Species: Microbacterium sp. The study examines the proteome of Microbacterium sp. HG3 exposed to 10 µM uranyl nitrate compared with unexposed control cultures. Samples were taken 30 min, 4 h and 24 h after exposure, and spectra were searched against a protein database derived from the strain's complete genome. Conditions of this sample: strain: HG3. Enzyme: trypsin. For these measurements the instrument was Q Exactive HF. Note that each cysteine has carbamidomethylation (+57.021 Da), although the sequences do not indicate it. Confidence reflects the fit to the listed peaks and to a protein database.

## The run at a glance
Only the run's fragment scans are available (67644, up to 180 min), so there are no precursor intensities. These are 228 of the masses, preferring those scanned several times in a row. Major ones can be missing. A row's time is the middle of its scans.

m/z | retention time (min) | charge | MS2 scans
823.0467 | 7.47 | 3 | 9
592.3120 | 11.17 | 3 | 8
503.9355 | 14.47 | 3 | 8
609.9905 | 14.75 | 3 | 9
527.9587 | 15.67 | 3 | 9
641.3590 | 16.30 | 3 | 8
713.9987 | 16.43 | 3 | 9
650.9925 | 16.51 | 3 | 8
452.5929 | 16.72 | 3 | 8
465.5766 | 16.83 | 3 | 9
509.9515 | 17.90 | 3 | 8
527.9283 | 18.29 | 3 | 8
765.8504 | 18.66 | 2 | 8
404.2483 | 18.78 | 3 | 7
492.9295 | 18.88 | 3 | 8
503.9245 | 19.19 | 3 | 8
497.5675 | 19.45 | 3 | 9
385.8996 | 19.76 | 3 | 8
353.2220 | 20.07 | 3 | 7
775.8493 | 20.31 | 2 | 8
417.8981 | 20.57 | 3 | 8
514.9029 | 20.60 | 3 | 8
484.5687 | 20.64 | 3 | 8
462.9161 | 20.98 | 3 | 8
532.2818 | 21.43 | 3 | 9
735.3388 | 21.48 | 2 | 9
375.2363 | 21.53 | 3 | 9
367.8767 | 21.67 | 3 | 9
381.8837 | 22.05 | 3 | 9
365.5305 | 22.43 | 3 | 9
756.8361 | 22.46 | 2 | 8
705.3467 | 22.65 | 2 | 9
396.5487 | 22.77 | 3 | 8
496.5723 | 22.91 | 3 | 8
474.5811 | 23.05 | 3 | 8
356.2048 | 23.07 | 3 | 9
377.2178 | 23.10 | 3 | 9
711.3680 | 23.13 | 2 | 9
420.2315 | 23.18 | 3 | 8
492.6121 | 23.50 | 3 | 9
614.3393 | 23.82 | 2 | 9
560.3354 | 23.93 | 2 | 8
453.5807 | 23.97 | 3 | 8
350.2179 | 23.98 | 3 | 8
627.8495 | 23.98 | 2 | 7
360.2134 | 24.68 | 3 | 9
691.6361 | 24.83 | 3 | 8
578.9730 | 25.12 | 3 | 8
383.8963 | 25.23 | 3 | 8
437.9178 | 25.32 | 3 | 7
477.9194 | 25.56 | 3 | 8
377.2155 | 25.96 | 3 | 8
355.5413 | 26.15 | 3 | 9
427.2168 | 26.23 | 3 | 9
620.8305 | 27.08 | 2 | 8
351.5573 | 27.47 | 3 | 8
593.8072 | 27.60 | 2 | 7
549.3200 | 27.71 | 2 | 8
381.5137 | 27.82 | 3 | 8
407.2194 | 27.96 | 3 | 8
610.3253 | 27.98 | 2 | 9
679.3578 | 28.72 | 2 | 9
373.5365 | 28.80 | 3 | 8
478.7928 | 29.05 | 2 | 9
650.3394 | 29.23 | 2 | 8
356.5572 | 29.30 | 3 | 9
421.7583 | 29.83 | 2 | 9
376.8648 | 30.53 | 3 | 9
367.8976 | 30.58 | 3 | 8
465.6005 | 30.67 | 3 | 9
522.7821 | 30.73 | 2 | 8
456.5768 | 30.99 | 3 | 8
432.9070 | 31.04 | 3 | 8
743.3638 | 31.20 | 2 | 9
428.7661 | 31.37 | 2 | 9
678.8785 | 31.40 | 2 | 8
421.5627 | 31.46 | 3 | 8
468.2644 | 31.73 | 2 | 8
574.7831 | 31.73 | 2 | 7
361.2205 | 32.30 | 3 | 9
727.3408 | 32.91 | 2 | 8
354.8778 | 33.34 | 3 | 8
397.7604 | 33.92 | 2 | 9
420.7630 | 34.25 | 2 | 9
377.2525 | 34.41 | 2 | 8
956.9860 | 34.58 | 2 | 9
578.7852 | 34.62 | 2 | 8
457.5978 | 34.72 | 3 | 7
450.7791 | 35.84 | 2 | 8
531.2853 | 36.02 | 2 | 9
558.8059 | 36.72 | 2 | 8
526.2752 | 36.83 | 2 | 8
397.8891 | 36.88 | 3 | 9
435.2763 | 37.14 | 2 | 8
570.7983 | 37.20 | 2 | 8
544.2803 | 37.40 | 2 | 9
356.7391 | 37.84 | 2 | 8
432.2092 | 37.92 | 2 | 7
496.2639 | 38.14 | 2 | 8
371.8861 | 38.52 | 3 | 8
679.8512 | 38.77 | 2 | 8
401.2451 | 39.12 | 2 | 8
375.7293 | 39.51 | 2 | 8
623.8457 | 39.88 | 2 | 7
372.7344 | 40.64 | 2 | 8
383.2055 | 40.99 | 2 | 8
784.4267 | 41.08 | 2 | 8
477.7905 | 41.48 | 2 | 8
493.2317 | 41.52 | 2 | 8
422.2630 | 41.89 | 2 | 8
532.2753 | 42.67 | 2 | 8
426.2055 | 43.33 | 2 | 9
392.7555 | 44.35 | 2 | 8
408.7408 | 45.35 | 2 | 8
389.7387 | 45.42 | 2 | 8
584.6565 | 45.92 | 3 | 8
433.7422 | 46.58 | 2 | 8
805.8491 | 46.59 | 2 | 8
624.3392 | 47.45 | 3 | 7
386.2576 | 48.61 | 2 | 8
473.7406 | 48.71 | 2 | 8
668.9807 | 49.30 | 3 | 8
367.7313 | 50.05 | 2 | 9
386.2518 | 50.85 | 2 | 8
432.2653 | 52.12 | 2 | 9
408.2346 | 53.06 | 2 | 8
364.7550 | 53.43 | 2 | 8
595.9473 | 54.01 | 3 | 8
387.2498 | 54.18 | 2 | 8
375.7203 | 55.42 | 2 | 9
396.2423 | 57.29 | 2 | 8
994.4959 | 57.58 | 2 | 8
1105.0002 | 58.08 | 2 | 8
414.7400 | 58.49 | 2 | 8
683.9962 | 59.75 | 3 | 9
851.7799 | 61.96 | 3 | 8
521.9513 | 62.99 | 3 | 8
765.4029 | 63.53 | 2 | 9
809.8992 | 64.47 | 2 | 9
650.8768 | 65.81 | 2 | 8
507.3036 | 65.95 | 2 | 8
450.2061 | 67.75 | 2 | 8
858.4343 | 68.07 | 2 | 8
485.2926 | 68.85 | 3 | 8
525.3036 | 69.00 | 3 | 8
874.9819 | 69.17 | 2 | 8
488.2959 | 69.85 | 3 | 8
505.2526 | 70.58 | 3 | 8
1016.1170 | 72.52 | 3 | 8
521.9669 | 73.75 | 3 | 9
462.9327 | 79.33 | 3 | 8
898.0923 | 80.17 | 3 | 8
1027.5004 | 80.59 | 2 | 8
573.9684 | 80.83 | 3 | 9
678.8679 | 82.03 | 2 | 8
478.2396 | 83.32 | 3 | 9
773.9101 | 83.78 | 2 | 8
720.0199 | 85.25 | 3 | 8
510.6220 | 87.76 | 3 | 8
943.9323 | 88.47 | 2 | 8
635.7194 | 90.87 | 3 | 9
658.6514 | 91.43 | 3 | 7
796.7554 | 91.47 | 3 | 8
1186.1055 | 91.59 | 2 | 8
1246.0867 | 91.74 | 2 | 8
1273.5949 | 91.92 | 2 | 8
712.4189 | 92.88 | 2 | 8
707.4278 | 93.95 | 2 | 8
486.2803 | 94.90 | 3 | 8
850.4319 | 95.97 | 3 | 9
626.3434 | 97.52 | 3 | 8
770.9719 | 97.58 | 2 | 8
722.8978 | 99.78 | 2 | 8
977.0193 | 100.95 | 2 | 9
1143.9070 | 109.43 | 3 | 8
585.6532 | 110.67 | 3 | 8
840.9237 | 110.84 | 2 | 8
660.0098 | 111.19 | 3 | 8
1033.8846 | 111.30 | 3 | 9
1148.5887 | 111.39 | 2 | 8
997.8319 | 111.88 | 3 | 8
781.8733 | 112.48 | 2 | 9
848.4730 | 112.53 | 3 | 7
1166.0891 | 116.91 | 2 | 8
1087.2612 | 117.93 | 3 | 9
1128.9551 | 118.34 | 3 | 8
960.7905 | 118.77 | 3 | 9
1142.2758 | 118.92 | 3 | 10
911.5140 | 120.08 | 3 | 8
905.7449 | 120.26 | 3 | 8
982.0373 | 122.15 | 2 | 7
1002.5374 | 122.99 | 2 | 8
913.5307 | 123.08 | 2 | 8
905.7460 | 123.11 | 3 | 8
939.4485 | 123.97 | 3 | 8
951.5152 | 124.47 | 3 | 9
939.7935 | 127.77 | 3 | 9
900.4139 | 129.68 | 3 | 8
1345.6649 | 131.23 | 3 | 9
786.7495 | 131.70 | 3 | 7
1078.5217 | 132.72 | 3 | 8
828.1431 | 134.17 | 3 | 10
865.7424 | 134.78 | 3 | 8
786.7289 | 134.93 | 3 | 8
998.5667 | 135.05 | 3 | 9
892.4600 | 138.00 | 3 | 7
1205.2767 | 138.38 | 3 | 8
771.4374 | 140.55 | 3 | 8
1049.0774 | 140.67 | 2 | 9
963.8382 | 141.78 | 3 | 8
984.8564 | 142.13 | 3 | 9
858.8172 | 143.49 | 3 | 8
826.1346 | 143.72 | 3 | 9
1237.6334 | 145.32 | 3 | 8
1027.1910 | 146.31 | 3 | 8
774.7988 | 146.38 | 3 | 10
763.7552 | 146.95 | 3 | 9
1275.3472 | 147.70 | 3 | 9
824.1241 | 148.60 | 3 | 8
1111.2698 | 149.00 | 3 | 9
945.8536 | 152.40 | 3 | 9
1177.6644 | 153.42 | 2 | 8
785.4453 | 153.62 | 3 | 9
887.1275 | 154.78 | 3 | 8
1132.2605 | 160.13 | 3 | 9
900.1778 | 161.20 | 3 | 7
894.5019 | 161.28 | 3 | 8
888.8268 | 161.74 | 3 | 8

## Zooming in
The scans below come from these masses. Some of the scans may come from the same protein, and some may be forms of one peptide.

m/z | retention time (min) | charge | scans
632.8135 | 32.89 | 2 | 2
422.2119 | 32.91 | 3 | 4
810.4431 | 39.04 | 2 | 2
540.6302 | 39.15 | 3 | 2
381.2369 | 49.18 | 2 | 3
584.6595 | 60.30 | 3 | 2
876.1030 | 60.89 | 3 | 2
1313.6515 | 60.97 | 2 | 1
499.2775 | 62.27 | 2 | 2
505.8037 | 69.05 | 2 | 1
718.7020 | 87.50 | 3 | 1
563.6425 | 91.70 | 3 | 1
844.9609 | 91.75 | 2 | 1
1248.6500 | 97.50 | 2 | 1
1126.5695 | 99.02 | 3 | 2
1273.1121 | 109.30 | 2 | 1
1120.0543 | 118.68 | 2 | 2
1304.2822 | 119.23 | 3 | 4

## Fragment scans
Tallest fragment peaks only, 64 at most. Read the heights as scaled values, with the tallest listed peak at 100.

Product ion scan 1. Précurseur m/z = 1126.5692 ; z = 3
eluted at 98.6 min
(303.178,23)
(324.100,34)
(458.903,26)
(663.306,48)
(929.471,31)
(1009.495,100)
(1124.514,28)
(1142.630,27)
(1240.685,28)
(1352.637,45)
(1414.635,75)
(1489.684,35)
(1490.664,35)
Marked peaks: b9 929.471, y9 1009.495, y10 1124.514, b12 1240.685, y12 1352.637, y13 1489.684
Sequences that fit:
#1 TRSELGGLDVLVLNAGYQHDIDGFASLETER picked at isotope +2: 0.55

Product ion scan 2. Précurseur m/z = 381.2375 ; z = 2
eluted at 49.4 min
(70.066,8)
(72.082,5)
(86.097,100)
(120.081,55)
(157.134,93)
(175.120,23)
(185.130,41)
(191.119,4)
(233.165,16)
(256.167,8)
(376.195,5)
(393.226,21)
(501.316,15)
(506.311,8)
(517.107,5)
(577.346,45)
Marked peaks: immonium L/I 86.097, immonium F 120.081, a2 157.134, y1 175.120, b2 185.130, b3 256.167, y3 393.226, y4 506.311, y5 577.346
Sequences that fit:
#1 ALAIAFR: 0.95
From: DNA topoisomerase (F6W70_07360, A0AAD3ZZY0, Microbacterium maritypicum)

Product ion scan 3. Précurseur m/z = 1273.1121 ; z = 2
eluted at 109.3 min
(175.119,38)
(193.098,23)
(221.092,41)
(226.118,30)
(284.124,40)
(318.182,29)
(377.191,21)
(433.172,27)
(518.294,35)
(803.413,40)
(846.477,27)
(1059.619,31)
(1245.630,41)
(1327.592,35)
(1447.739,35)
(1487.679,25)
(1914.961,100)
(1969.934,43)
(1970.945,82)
Marked peaks: no assignments
Sequences that fit: not identified

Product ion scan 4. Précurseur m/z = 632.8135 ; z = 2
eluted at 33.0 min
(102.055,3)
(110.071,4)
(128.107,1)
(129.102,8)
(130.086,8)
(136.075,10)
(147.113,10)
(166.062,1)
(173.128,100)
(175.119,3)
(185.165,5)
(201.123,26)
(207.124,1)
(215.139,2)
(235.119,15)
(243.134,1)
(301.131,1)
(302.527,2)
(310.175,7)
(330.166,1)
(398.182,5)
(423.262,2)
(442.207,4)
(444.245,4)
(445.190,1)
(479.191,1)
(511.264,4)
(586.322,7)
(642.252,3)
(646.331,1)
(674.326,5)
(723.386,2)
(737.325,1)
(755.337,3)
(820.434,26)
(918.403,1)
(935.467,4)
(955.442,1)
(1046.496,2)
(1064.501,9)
Marked peaks: immonium E 102.055, immonium H 110.071, y1-H2O 129.102, y1-NH3 130.086, immonium Y 136.075, y1 147.113, a2 173.128, b2 201.123, int PH-CO 207.124, int LE-CO 215.139, int PH 235.119, int LE 243.134, int HY 301.131, y2 310.175, b3 330.166, int PHY 398.182, y3 423.262, b4 445.190, int EDPH 479.191, int PHYL 511.264, y4 586.322, int PHYLY 674.326, y5 723.386, y6 820.434, y7 935.467, b8 955.442, y8-H2O 1046.496, y8 1064.501
Sequences that fit:
#1 SLEDPHYLYK: 0.99

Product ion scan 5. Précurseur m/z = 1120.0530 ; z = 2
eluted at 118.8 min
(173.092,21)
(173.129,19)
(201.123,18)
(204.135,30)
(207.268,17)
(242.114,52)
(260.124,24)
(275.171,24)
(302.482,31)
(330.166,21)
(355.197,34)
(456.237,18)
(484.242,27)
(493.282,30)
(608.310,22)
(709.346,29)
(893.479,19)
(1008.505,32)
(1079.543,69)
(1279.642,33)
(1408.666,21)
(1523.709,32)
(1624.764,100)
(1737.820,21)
Marked peaks: b2 173.092, int SI-CO 173.129, int SI 201.123, y2 204.135, b3-H2O 242.114, b3 260.124, y3 275.171, int SIE 330.166, b4-H2O 355.197, b5-H2O 484.242, y5 493.282, y6 608.310, y7 709.346, y9 893.479, y10 1008.505, y11 1079.543, y13 1279.642, y15 1523.709, y16 1624.764, y17 1737.820
Sequences that fit:
#1 TASIEITDESLADALTDFAAGK: 0.99
From: DNA topoisomerase (F6W70_07360, A0AAD3ZZY0, Microbacterium maritypicum)

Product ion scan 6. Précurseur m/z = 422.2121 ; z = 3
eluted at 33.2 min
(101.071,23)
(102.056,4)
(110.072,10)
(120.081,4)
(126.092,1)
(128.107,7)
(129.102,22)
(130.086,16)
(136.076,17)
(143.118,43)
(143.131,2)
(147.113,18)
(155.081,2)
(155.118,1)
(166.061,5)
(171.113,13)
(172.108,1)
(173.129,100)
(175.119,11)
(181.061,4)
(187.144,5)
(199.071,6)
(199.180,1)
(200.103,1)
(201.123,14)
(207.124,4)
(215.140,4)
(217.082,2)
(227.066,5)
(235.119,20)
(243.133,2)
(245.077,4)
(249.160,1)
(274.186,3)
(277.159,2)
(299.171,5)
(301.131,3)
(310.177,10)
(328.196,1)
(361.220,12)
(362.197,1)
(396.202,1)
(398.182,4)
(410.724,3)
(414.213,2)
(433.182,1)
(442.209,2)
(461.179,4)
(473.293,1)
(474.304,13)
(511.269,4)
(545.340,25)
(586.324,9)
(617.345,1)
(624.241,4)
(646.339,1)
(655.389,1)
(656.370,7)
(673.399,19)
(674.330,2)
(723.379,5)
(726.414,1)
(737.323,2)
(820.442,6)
Same neutral mass as scan 4, in a different charge state and at about the same time. The peaks in common include that scan's b2, y1, y2, y4, y5 and y6.
Marked peaks: immonium E 102.056, immonium H 110.072, y1-H2O 129.102, y1-NH3 130.086, immonium Y 136.076, y1 147.113, a2 173.129, b2 201.123, y2 310.177, y5++ 362.197, int PHY 398.182, y6++ 410.724, int HYL 414.213, int PHYL 511.269, y4 586.324, int PHYLY 674.330, y5 723.379, y6 820.442
Sequences that fit:
#1 SLEDPHYLYK: 0.99

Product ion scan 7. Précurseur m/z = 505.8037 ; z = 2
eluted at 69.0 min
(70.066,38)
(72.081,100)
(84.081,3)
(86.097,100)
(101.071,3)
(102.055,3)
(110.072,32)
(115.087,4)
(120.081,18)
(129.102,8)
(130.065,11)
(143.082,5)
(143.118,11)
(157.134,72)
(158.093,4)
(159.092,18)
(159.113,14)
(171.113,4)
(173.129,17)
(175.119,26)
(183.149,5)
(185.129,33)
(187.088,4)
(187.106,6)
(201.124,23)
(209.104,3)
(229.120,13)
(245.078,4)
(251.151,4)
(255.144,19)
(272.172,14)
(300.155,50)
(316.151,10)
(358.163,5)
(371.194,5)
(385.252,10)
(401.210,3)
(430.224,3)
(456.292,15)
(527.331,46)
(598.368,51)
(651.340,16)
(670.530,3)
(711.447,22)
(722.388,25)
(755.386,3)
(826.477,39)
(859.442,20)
Marked peaks: immonium P 70.066, immonium L/I 86.097, int AA-CO 115.087, int AA 143.082, a2 157.134, y1-NH3 158.093, y1 175.119, b2 185.129, int LD-CO 201.124, int LD 229.120, y2-NH3 255.144, y2 272.172, b3 300.155, int DLAA 371.194, y3 385.252, y4 456.292, y5 527.331, y6 598.368, y7 711.447, y8 826.477
Sequences that fit:
#1 ALDLAAALPR: 0.80
#2 ALDIAAAIPR: 0.15
The I/L forms fit the peaks equally well.
From: DNA topoisomerase (F6W70_07360, A0AAD3ZZY0, Microbacterium maritypicum)

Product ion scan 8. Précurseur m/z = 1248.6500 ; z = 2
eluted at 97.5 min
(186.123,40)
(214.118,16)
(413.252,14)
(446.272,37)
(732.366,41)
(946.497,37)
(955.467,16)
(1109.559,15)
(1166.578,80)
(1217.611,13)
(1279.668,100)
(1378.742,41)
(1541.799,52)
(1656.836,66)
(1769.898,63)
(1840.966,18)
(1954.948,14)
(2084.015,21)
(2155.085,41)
Marked peaks: a2 186.123, b2 214.118, b4 413.252, y4 446.272, y7 732.366, y9 946.497, b9 955.467, y10 1109.559, y11 1166.578, b11 1217.611, y12 1279.668, y13 1378.742, y14 1541.799, y15 1656.836, y16 1769.898, y17 1840.966, y18 1954.948, y19 2084.015, y20 2155.085
Sequences that fit:
#1 NVKAENALDYVLGYTIGNDVTAR: 0.90
From: Fumarylacetoacetate hydrolase family protein (NMQ05_10020, A0ACD4B1T4, Microbacterium maritypicum)

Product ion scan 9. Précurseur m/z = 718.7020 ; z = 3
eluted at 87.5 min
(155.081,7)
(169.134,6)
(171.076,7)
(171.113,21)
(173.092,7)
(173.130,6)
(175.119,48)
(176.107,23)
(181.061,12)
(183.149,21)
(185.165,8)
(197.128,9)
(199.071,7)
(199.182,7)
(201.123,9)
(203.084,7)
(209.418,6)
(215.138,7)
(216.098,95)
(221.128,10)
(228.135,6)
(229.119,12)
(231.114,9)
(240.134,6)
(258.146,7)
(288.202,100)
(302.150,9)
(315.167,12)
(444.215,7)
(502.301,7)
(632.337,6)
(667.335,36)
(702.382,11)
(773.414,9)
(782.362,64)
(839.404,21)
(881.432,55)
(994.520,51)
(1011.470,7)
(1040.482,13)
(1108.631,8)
Marked peaks: int LG 171.113, y1 175.119, int TL-H2O 197.128, b2-NH3 199.071, int SL 201.123, int TL 215.138, b2 216.098, int QV 228.135, int VE 229.119, int SLG-H2O 240.134, int SLG 258.146, y2 288.202, b3 315.167, b4 444.215, y5 667.335, y6 782.362, y7 881.432, y8 994.520
Sequences that fit:
#1 SQVESLGSGTTLLVDTYDIR: 0.90

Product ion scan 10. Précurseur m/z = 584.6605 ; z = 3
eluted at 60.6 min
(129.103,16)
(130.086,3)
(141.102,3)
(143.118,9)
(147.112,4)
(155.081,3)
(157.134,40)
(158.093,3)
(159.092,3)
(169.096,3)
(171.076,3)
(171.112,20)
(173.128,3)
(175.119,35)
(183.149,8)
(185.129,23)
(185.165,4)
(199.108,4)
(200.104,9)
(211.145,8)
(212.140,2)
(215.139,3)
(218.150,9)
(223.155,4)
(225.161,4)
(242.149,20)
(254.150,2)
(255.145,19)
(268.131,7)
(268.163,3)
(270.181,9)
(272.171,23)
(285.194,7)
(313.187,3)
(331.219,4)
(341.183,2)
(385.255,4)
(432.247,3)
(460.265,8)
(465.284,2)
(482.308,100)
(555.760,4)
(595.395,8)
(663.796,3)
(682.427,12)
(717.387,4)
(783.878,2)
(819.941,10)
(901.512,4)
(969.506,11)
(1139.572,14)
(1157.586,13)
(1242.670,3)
Marked peaks: a2 143.118, y1-NH3 158.093, b2 171.112, y1 175.119, int LP-CO 183.149, int LP 211.145, y2-NH3 255.145, b3 270.181, y2 272.171, y3 385.255, y4-NH3 465.284, y4 482.308, y5 595.395, y6 682.427, y15++ 819.941, b9 969.506, b11-H2O 1139.572, b11 1157.586
Sequences that fit:
#1 LGVLERDGETSLPLPR: 0.99

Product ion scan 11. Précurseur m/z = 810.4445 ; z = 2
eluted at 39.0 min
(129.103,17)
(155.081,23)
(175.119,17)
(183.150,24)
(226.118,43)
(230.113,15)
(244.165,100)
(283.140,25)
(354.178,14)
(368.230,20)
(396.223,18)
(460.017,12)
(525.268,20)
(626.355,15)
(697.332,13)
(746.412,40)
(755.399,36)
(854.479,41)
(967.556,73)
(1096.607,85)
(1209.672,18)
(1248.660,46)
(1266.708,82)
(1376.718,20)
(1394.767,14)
Marked peaks: y1-H2O 129.103, int PG 155.081, b3 226.118, y2 244.165, b4 283.140, b5 354.178, int PGAGL 396.223, int PGAGLE 525.268, y5 626.355, y14++ 746.412, y6 755.399, y7 854.479, y8 967.556, y9 1096.607, y10 1209.672, y11 1266.708, b14 1376.718, y13 1394.767
Sequences that fit:
#1 GAPGAGLELVERPEPK: 0.99

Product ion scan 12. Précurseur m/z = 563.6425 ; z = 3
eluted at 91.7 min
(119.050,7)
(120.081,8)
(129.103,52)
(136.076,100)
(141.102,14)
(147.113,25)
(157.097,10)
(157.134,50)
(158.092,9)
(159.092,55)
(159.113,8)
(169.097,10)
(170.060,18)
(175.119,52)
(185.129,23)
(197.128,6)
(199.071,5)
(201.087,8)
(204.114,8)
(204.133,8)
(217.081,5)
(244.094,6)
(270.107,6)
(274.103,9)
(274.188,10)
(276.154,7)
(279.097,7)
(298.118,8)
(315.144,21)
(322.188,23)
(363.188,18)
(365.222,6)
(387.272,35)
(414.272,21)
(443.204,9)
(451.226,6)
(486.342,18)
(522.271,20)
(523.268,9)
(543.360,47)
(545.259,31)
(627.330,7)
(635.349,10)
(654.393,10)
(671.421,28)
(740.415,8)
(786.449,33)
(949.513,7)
Marked peaks: int GV-CO 129.103, immonium Y 136.076, int GV 157.097, a2 157.134, y1-NH3 158.092, immonium W 159.092, y1 175.119, b2 185.129, int DQ 244.094, y2 274.188, int YD 279.097, int WQ 315.144, y3 387.272, int WQQ 443.204, y4 486.342, y5 543.360, b5 627.330, y6-NH3 654.393, y6 671.421, b6 740.415, y7 786.449, y8 949.513
Sequences that fit:
#1 AIWQQLYDQGVLVR: 0.99

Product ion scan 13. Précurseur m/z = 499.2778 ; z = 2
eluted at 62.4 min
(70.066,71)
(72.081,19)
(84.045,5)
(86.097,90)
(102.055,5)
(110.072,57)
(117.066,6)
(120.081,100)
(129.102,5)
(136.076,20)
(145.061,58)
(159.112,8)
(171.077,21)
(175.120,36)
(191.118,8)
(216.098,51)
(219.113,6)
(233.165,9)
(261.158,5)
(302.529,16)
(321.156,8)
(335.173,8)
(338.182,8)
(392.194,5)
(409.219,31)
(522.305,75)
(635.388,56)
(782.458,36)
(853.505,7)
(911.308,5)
Marked peaks: immonium L/I 86.097, a2 117.066, immonium F 120.081, immonium Y 136.076, b2 145.061, y1 175.120, int AF-CO 191.118, b3 216.098, int AF 219.113, int FL-CO 233.165, int FL 261.158, y2-NH3 321.156, y2 338.182, y3-NH3 392.194, y3 409.219, y4 522.305, y5 635.388, y6 782.458, y7 853.505
Sequences that fit:
#1 SGAFLLAYR: 0.99
From: DNA topoisomerase (F6W70_07360, A0AAD3ZZY0, Microbacterium maritypicum)

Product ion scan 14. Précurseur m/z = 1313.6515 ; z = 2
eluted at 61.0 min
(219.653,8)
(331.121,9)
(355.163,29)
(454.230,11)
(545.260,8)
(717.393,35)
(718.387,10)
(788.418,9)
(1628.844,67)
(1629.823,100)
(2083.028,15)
Marked peaks: b3 331.121, int PEQ 355.163, int PEQV 454.230, b5 545.260, y7 717.393, y8 788.418, y18 1628.844
Sequences that fit:
#1 SNELTPEQVPGSADAAVTAAPSTGSIR: 0.60

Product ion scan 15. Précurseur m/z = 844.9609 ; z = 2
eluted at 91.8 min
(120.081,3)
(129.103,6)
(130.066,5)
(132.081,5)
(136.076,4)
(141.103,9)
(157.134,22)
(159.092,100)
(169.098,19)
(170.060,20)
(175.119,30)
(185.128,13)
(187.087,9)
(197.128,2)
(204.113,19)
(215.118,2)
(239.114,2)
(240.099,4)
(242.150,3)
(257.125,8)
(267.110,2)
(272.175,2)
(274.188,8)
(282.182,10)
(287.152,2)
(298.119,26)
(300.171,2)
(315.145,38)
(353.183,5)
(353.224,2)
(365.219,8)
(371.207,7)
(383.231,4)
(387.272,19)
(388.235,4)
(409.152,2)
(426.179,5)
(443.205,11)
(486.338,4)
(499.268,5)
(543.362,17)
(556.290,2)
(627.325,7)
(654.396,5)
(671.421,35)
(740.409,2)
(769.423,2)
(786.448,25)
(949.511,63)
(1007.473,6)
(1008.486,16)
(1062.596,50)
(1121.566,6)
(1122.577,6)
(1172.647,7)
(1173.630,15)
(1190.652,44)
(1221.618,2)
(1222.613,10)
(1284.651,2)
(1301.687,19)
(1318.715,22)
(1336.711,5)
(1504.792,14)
Same neutral mass as scan 12, at another charge and at about the same time. Shared peaks include that scan's y1, y2, y3, y4, y5, y6, y7 and y8.
Marked peaks: immonium Y 136.076, a2 157.134, immonium W 159.092, y1 175.119, b2 185.128, int QL 242.150, int QQ 257.125, int IW-CO 272.175, y2 274.188, int WQ-CO 287.152, int IW 300.171, int WQ 315.145, b3 371.207, y3 387.272, int WQQ 443.205, y4 486.338, b4 499.268, y5 543.362, int IWQQ 556.290, b5 627.325, y6-NH3 654.396, y6 671.421, b6 740.409, y7-NH3 769.423, y7 786.448, y8 949.511, y9 1062.596, y10-H2O 1172.647, y10-NH3 1173.630, y10 1190.652, y11-NH3 1301.687, y11 1318.715, y12 1504.792
Sequences that fit:
#1 AIWQQLYDQGVLVR: 0.99

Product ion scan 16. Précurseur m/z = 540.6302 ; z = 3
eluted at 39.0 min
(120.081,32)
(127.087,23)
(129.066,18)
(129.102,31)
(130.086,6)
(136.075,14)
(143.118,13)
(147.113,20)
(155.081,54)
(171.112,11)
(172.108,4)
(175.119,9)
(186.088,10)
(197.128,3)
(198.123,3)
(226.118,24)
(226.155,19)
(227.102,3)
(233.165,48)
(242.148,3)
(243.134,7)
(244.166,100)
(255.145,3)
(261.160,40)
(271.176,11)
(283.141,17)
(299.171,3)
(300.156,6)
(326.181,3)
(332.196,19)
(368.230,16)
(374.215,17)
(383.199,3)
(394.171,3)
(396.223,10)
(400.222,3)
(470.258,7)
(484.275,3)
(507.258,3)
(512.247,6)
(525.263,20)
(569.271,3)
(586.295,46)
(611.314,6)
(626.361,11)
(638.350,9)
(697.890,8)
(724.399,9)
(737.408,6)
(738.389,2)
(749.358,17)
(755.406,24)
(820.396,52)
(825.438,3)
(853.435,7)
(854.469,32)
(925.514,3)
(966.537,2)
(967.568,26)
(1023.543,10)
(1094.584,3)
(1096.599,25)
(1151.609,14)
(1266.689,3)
The same neutral mass as scan 11, at another charge and at about the same time. Shared peaks include that scan's b4, y2, y5, y6, y7, y8, y9 and y11.
Marked peaks: b2 129.066, y1-H2O 129.102, y1-NH3 130.086, y1 147.113, int GAG 186.088, a3 198.123, b3 226.118, y2-H2O 226.155, int AGL 242.148, y2 244.166, a4 255.145, b4 283.141, int GAGL 299.171, int GLE 300.156, int PGAGL 396.223, y4 470.258, y8++ 484.275, int ERPE 512.247, int PGAGLE 525.263, y5 626.361, y13++ 697.890, y6 755.406, y7 854.469, y8 967.568, y9 1096.599, y11 1266.689
Sequences that fit:
#1 GAPGAGLELVERPEPK: 0.99
Apparently also in the isolation window: IFAYPDAQR (2+, m/z 540.78): y1 175.119, b2 261.160, b3 332.196, y3 374.215, y5 586.295, y6 749.358, y7 820.396

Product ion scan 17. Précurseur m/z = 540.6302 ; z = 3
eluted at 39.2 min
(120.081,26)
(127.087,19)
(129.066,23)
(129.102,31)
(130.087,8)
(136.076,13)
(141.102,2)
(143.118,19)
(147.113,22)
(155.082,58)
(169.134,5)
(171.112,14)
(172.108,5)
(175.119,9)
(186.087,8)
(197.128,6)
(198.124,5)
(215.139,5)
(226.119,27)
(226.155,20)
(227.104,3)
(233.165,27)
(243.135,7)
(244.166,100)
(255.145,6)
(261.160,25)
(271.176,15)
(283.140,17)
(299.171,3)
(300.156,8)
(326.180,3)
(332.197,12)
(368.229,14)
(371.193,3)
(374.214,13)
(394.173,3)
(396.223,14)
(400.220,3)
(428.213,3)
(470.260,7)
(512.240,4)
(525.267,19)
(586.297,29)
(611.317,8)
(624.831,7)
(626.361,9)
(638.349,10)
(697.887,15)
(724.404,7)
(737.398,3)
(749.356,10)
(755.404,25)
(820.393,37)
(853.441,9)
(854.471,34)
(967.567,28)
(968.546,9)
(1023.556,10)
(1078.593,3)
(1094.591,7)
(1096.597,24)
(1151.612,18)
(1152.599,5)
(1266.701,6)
Same precursor as scan 16 and at about the same time. The peaks in common include that scan's y4, y5, y6, y7, y8, y9, y11 and y13++.
Marked peaks: b2 129.066, y1-H2O 129.102, y1-NH3 130.087, y1 147.113, int GAG 186.087, a3 198.124, b3 226.119, y2-H2O 226.155, y2 244.166, a4 255.145, b4 283.140, int GAGL 299.171, int GLE 300.156, int AGLE 371.193, int PGAGL 396.223, y4 470.260, int PGAGLE 525.267, y5 626.361, y13++ 697.887, y6 755.404, y7 854.471, y8 967.567, y9-H2O 1078.593, y9 1096.597, y11 1266.701
Sequences that fit:
#1 GAPGAGLELVERPEPK: 0.99
Apparently also in the isolation window: IFAYPDAQR (2+, m/z 540.78): y1 175.119, b2 261.160, b3 332.197, y3 374.214, y5 586.297, y6 749.356, y7 820.393

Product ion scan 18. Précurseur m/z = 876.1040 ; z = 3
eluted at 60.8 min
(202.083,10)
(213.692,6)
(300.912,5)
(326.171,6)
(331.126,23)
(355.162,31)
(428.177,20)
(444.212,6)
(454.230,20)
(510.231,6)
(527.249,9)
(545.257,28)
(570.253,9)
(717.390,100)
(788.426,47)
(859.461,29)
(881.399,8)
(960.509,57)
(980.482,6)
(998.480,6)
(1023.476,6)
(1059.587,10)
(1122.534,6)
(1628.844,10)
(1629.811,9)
Marked peaks: b2 202.083, b3 331.126, int PEQ 355.162, int PGSAD 428.177, b4 444.212, int PEQV 454.230, b5-H2O 527.249, b5 545.257, y7 717.390, y8 788.426, y9 859.461, b8-H2O 881.399, y10 960.509, b9-H2O 980.482, b9 998.480, y11 1059.587, y18 1628.844
Sequences that fit:
#1 SNELTPEQVPGSADAAVTAAPSTGSIR: 0.90

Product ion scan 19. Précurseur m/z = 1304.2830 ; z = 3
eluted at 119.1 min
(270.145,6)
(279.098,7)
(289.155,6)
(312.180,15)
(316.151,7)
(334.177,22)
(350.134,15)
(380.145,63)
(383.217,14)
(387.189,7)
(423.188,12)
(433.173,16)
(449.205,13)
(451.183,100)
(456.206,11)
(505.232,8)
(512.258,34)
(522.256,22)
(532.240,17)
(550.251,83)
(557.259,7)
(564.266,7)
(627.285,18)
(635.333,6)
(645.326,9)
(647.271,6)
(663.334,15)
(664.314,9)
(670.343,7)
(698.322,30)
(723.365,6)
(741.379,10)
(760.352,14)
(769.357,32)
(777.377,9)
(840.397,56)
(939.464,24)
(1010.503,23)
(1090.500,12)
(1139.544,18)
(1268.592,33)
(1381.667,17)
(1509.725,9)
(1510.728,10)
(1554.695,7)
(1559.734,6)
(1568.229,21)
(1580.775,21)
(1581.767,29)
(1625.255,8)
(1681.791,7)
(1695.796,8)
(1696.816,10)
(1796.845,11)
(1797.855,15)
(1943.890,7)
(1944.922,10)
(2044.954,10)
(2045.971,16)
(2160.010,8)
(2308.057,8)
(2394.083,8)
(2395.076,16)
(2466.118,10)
Marked peaks: int PAT 270.145, int DY 279.098, y2 312.180, int YAV 334.177, int DYA 350.134, b3 380.145, y3 383.217, a4 423.188, b4-H2O 433.173, int DYAV 449.205, b4 451.183, int PATGE 456.206, y4 512.258, a5 522.256, b5-H2O 532.240, b5 550.251, int PATGET 557.259, y5 627.285, b6-H2O 645.326, b6 663.334, y6 698.322, b7-NH3 760.352, y7 769.357, b7 777.377, y8 840.397, y9 939.464, y10 1010.503, y11 1139.544, y12 1268.592, y13 1381.667, y14 1509.725, y14 isotope 1510.728, y15 1580.775, y15 isotope 1581.767, y16 1695.796, y17 1796.845, y17 isotope 1797.855, y19 2044.954, y19 isotope 2045.971, y22 2394.083, y22 isotope 2395.076
Sequences that fit:
#1 TDYAVINPATGETLASFDTFTDAQIEEAVAAADEAHR: 0.99

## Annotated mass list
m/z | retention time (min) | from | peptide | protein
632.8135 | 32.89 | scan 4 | SLEDPHYLYK | -
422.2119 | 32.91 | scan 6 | SLEDPHYLYK | -
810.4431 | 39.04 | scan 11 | GAPGAGLELVERPEPK | -
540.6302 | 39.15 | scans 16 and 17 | GAPGAGLELVERPEPK | -
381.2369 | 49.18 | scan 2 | ALAIAFR | DNA topoisomerase (A0AAD3ZZY0)
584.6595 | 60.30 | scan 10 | LGVLERDGETSLPLPR | -
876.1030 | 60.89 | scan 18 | SNELTPEQVPGSADAAVTAAPSTGSIR | -
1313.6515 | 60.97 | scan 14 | SNELTPEQVPGSADAAVTAAPSTGSIR (uncertain) | -
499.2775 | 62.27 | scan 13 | SGAFLLAYR | DNA topoisomerase (A0AAD3ZZY0)
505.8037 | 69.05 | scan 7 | ALDLAAALPR (I or L uncertain) | DNA topoisomerase (A0AAD3ZZY0)
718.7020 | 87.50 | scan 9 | SQVESLGSGTTLLVDTYDIR | -
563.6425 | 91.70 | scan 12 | AIWQQLYDQGVLVR | -
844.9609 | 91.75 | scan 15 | AIWQQLYDQGVLVR | -
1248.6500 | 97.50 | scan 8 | NVKAENALDYVLGYTIGNDVTAR | Fumarylacetoacetate hydrolase family protein (A0ACD4B1T4)
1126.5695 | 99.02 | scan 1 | TRSELGGLDVLVLNAGYQHDIDGFASLETER picked at isotope +2 (uncertain) | -
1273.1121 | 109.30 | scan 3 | not assigned | -
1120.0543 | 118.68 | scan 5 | TASIEITDESLADALTDFAAGK | DNA topoisomerase (A0AAD3ZZY0)
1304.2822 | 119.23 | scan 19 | TDYAVINPATGETLASFDTFTDAQIEEAVAAADEAHR | -

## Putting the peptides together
- Scans 2, 5, 7 and 13: 4 peptides of DNA topoisomerase (F6W70_07360, A0AAD3ZZY0, Microbacterium maritypicum). These scans cover residues 95-104, 123-129 and 178-208 of its 337 residues.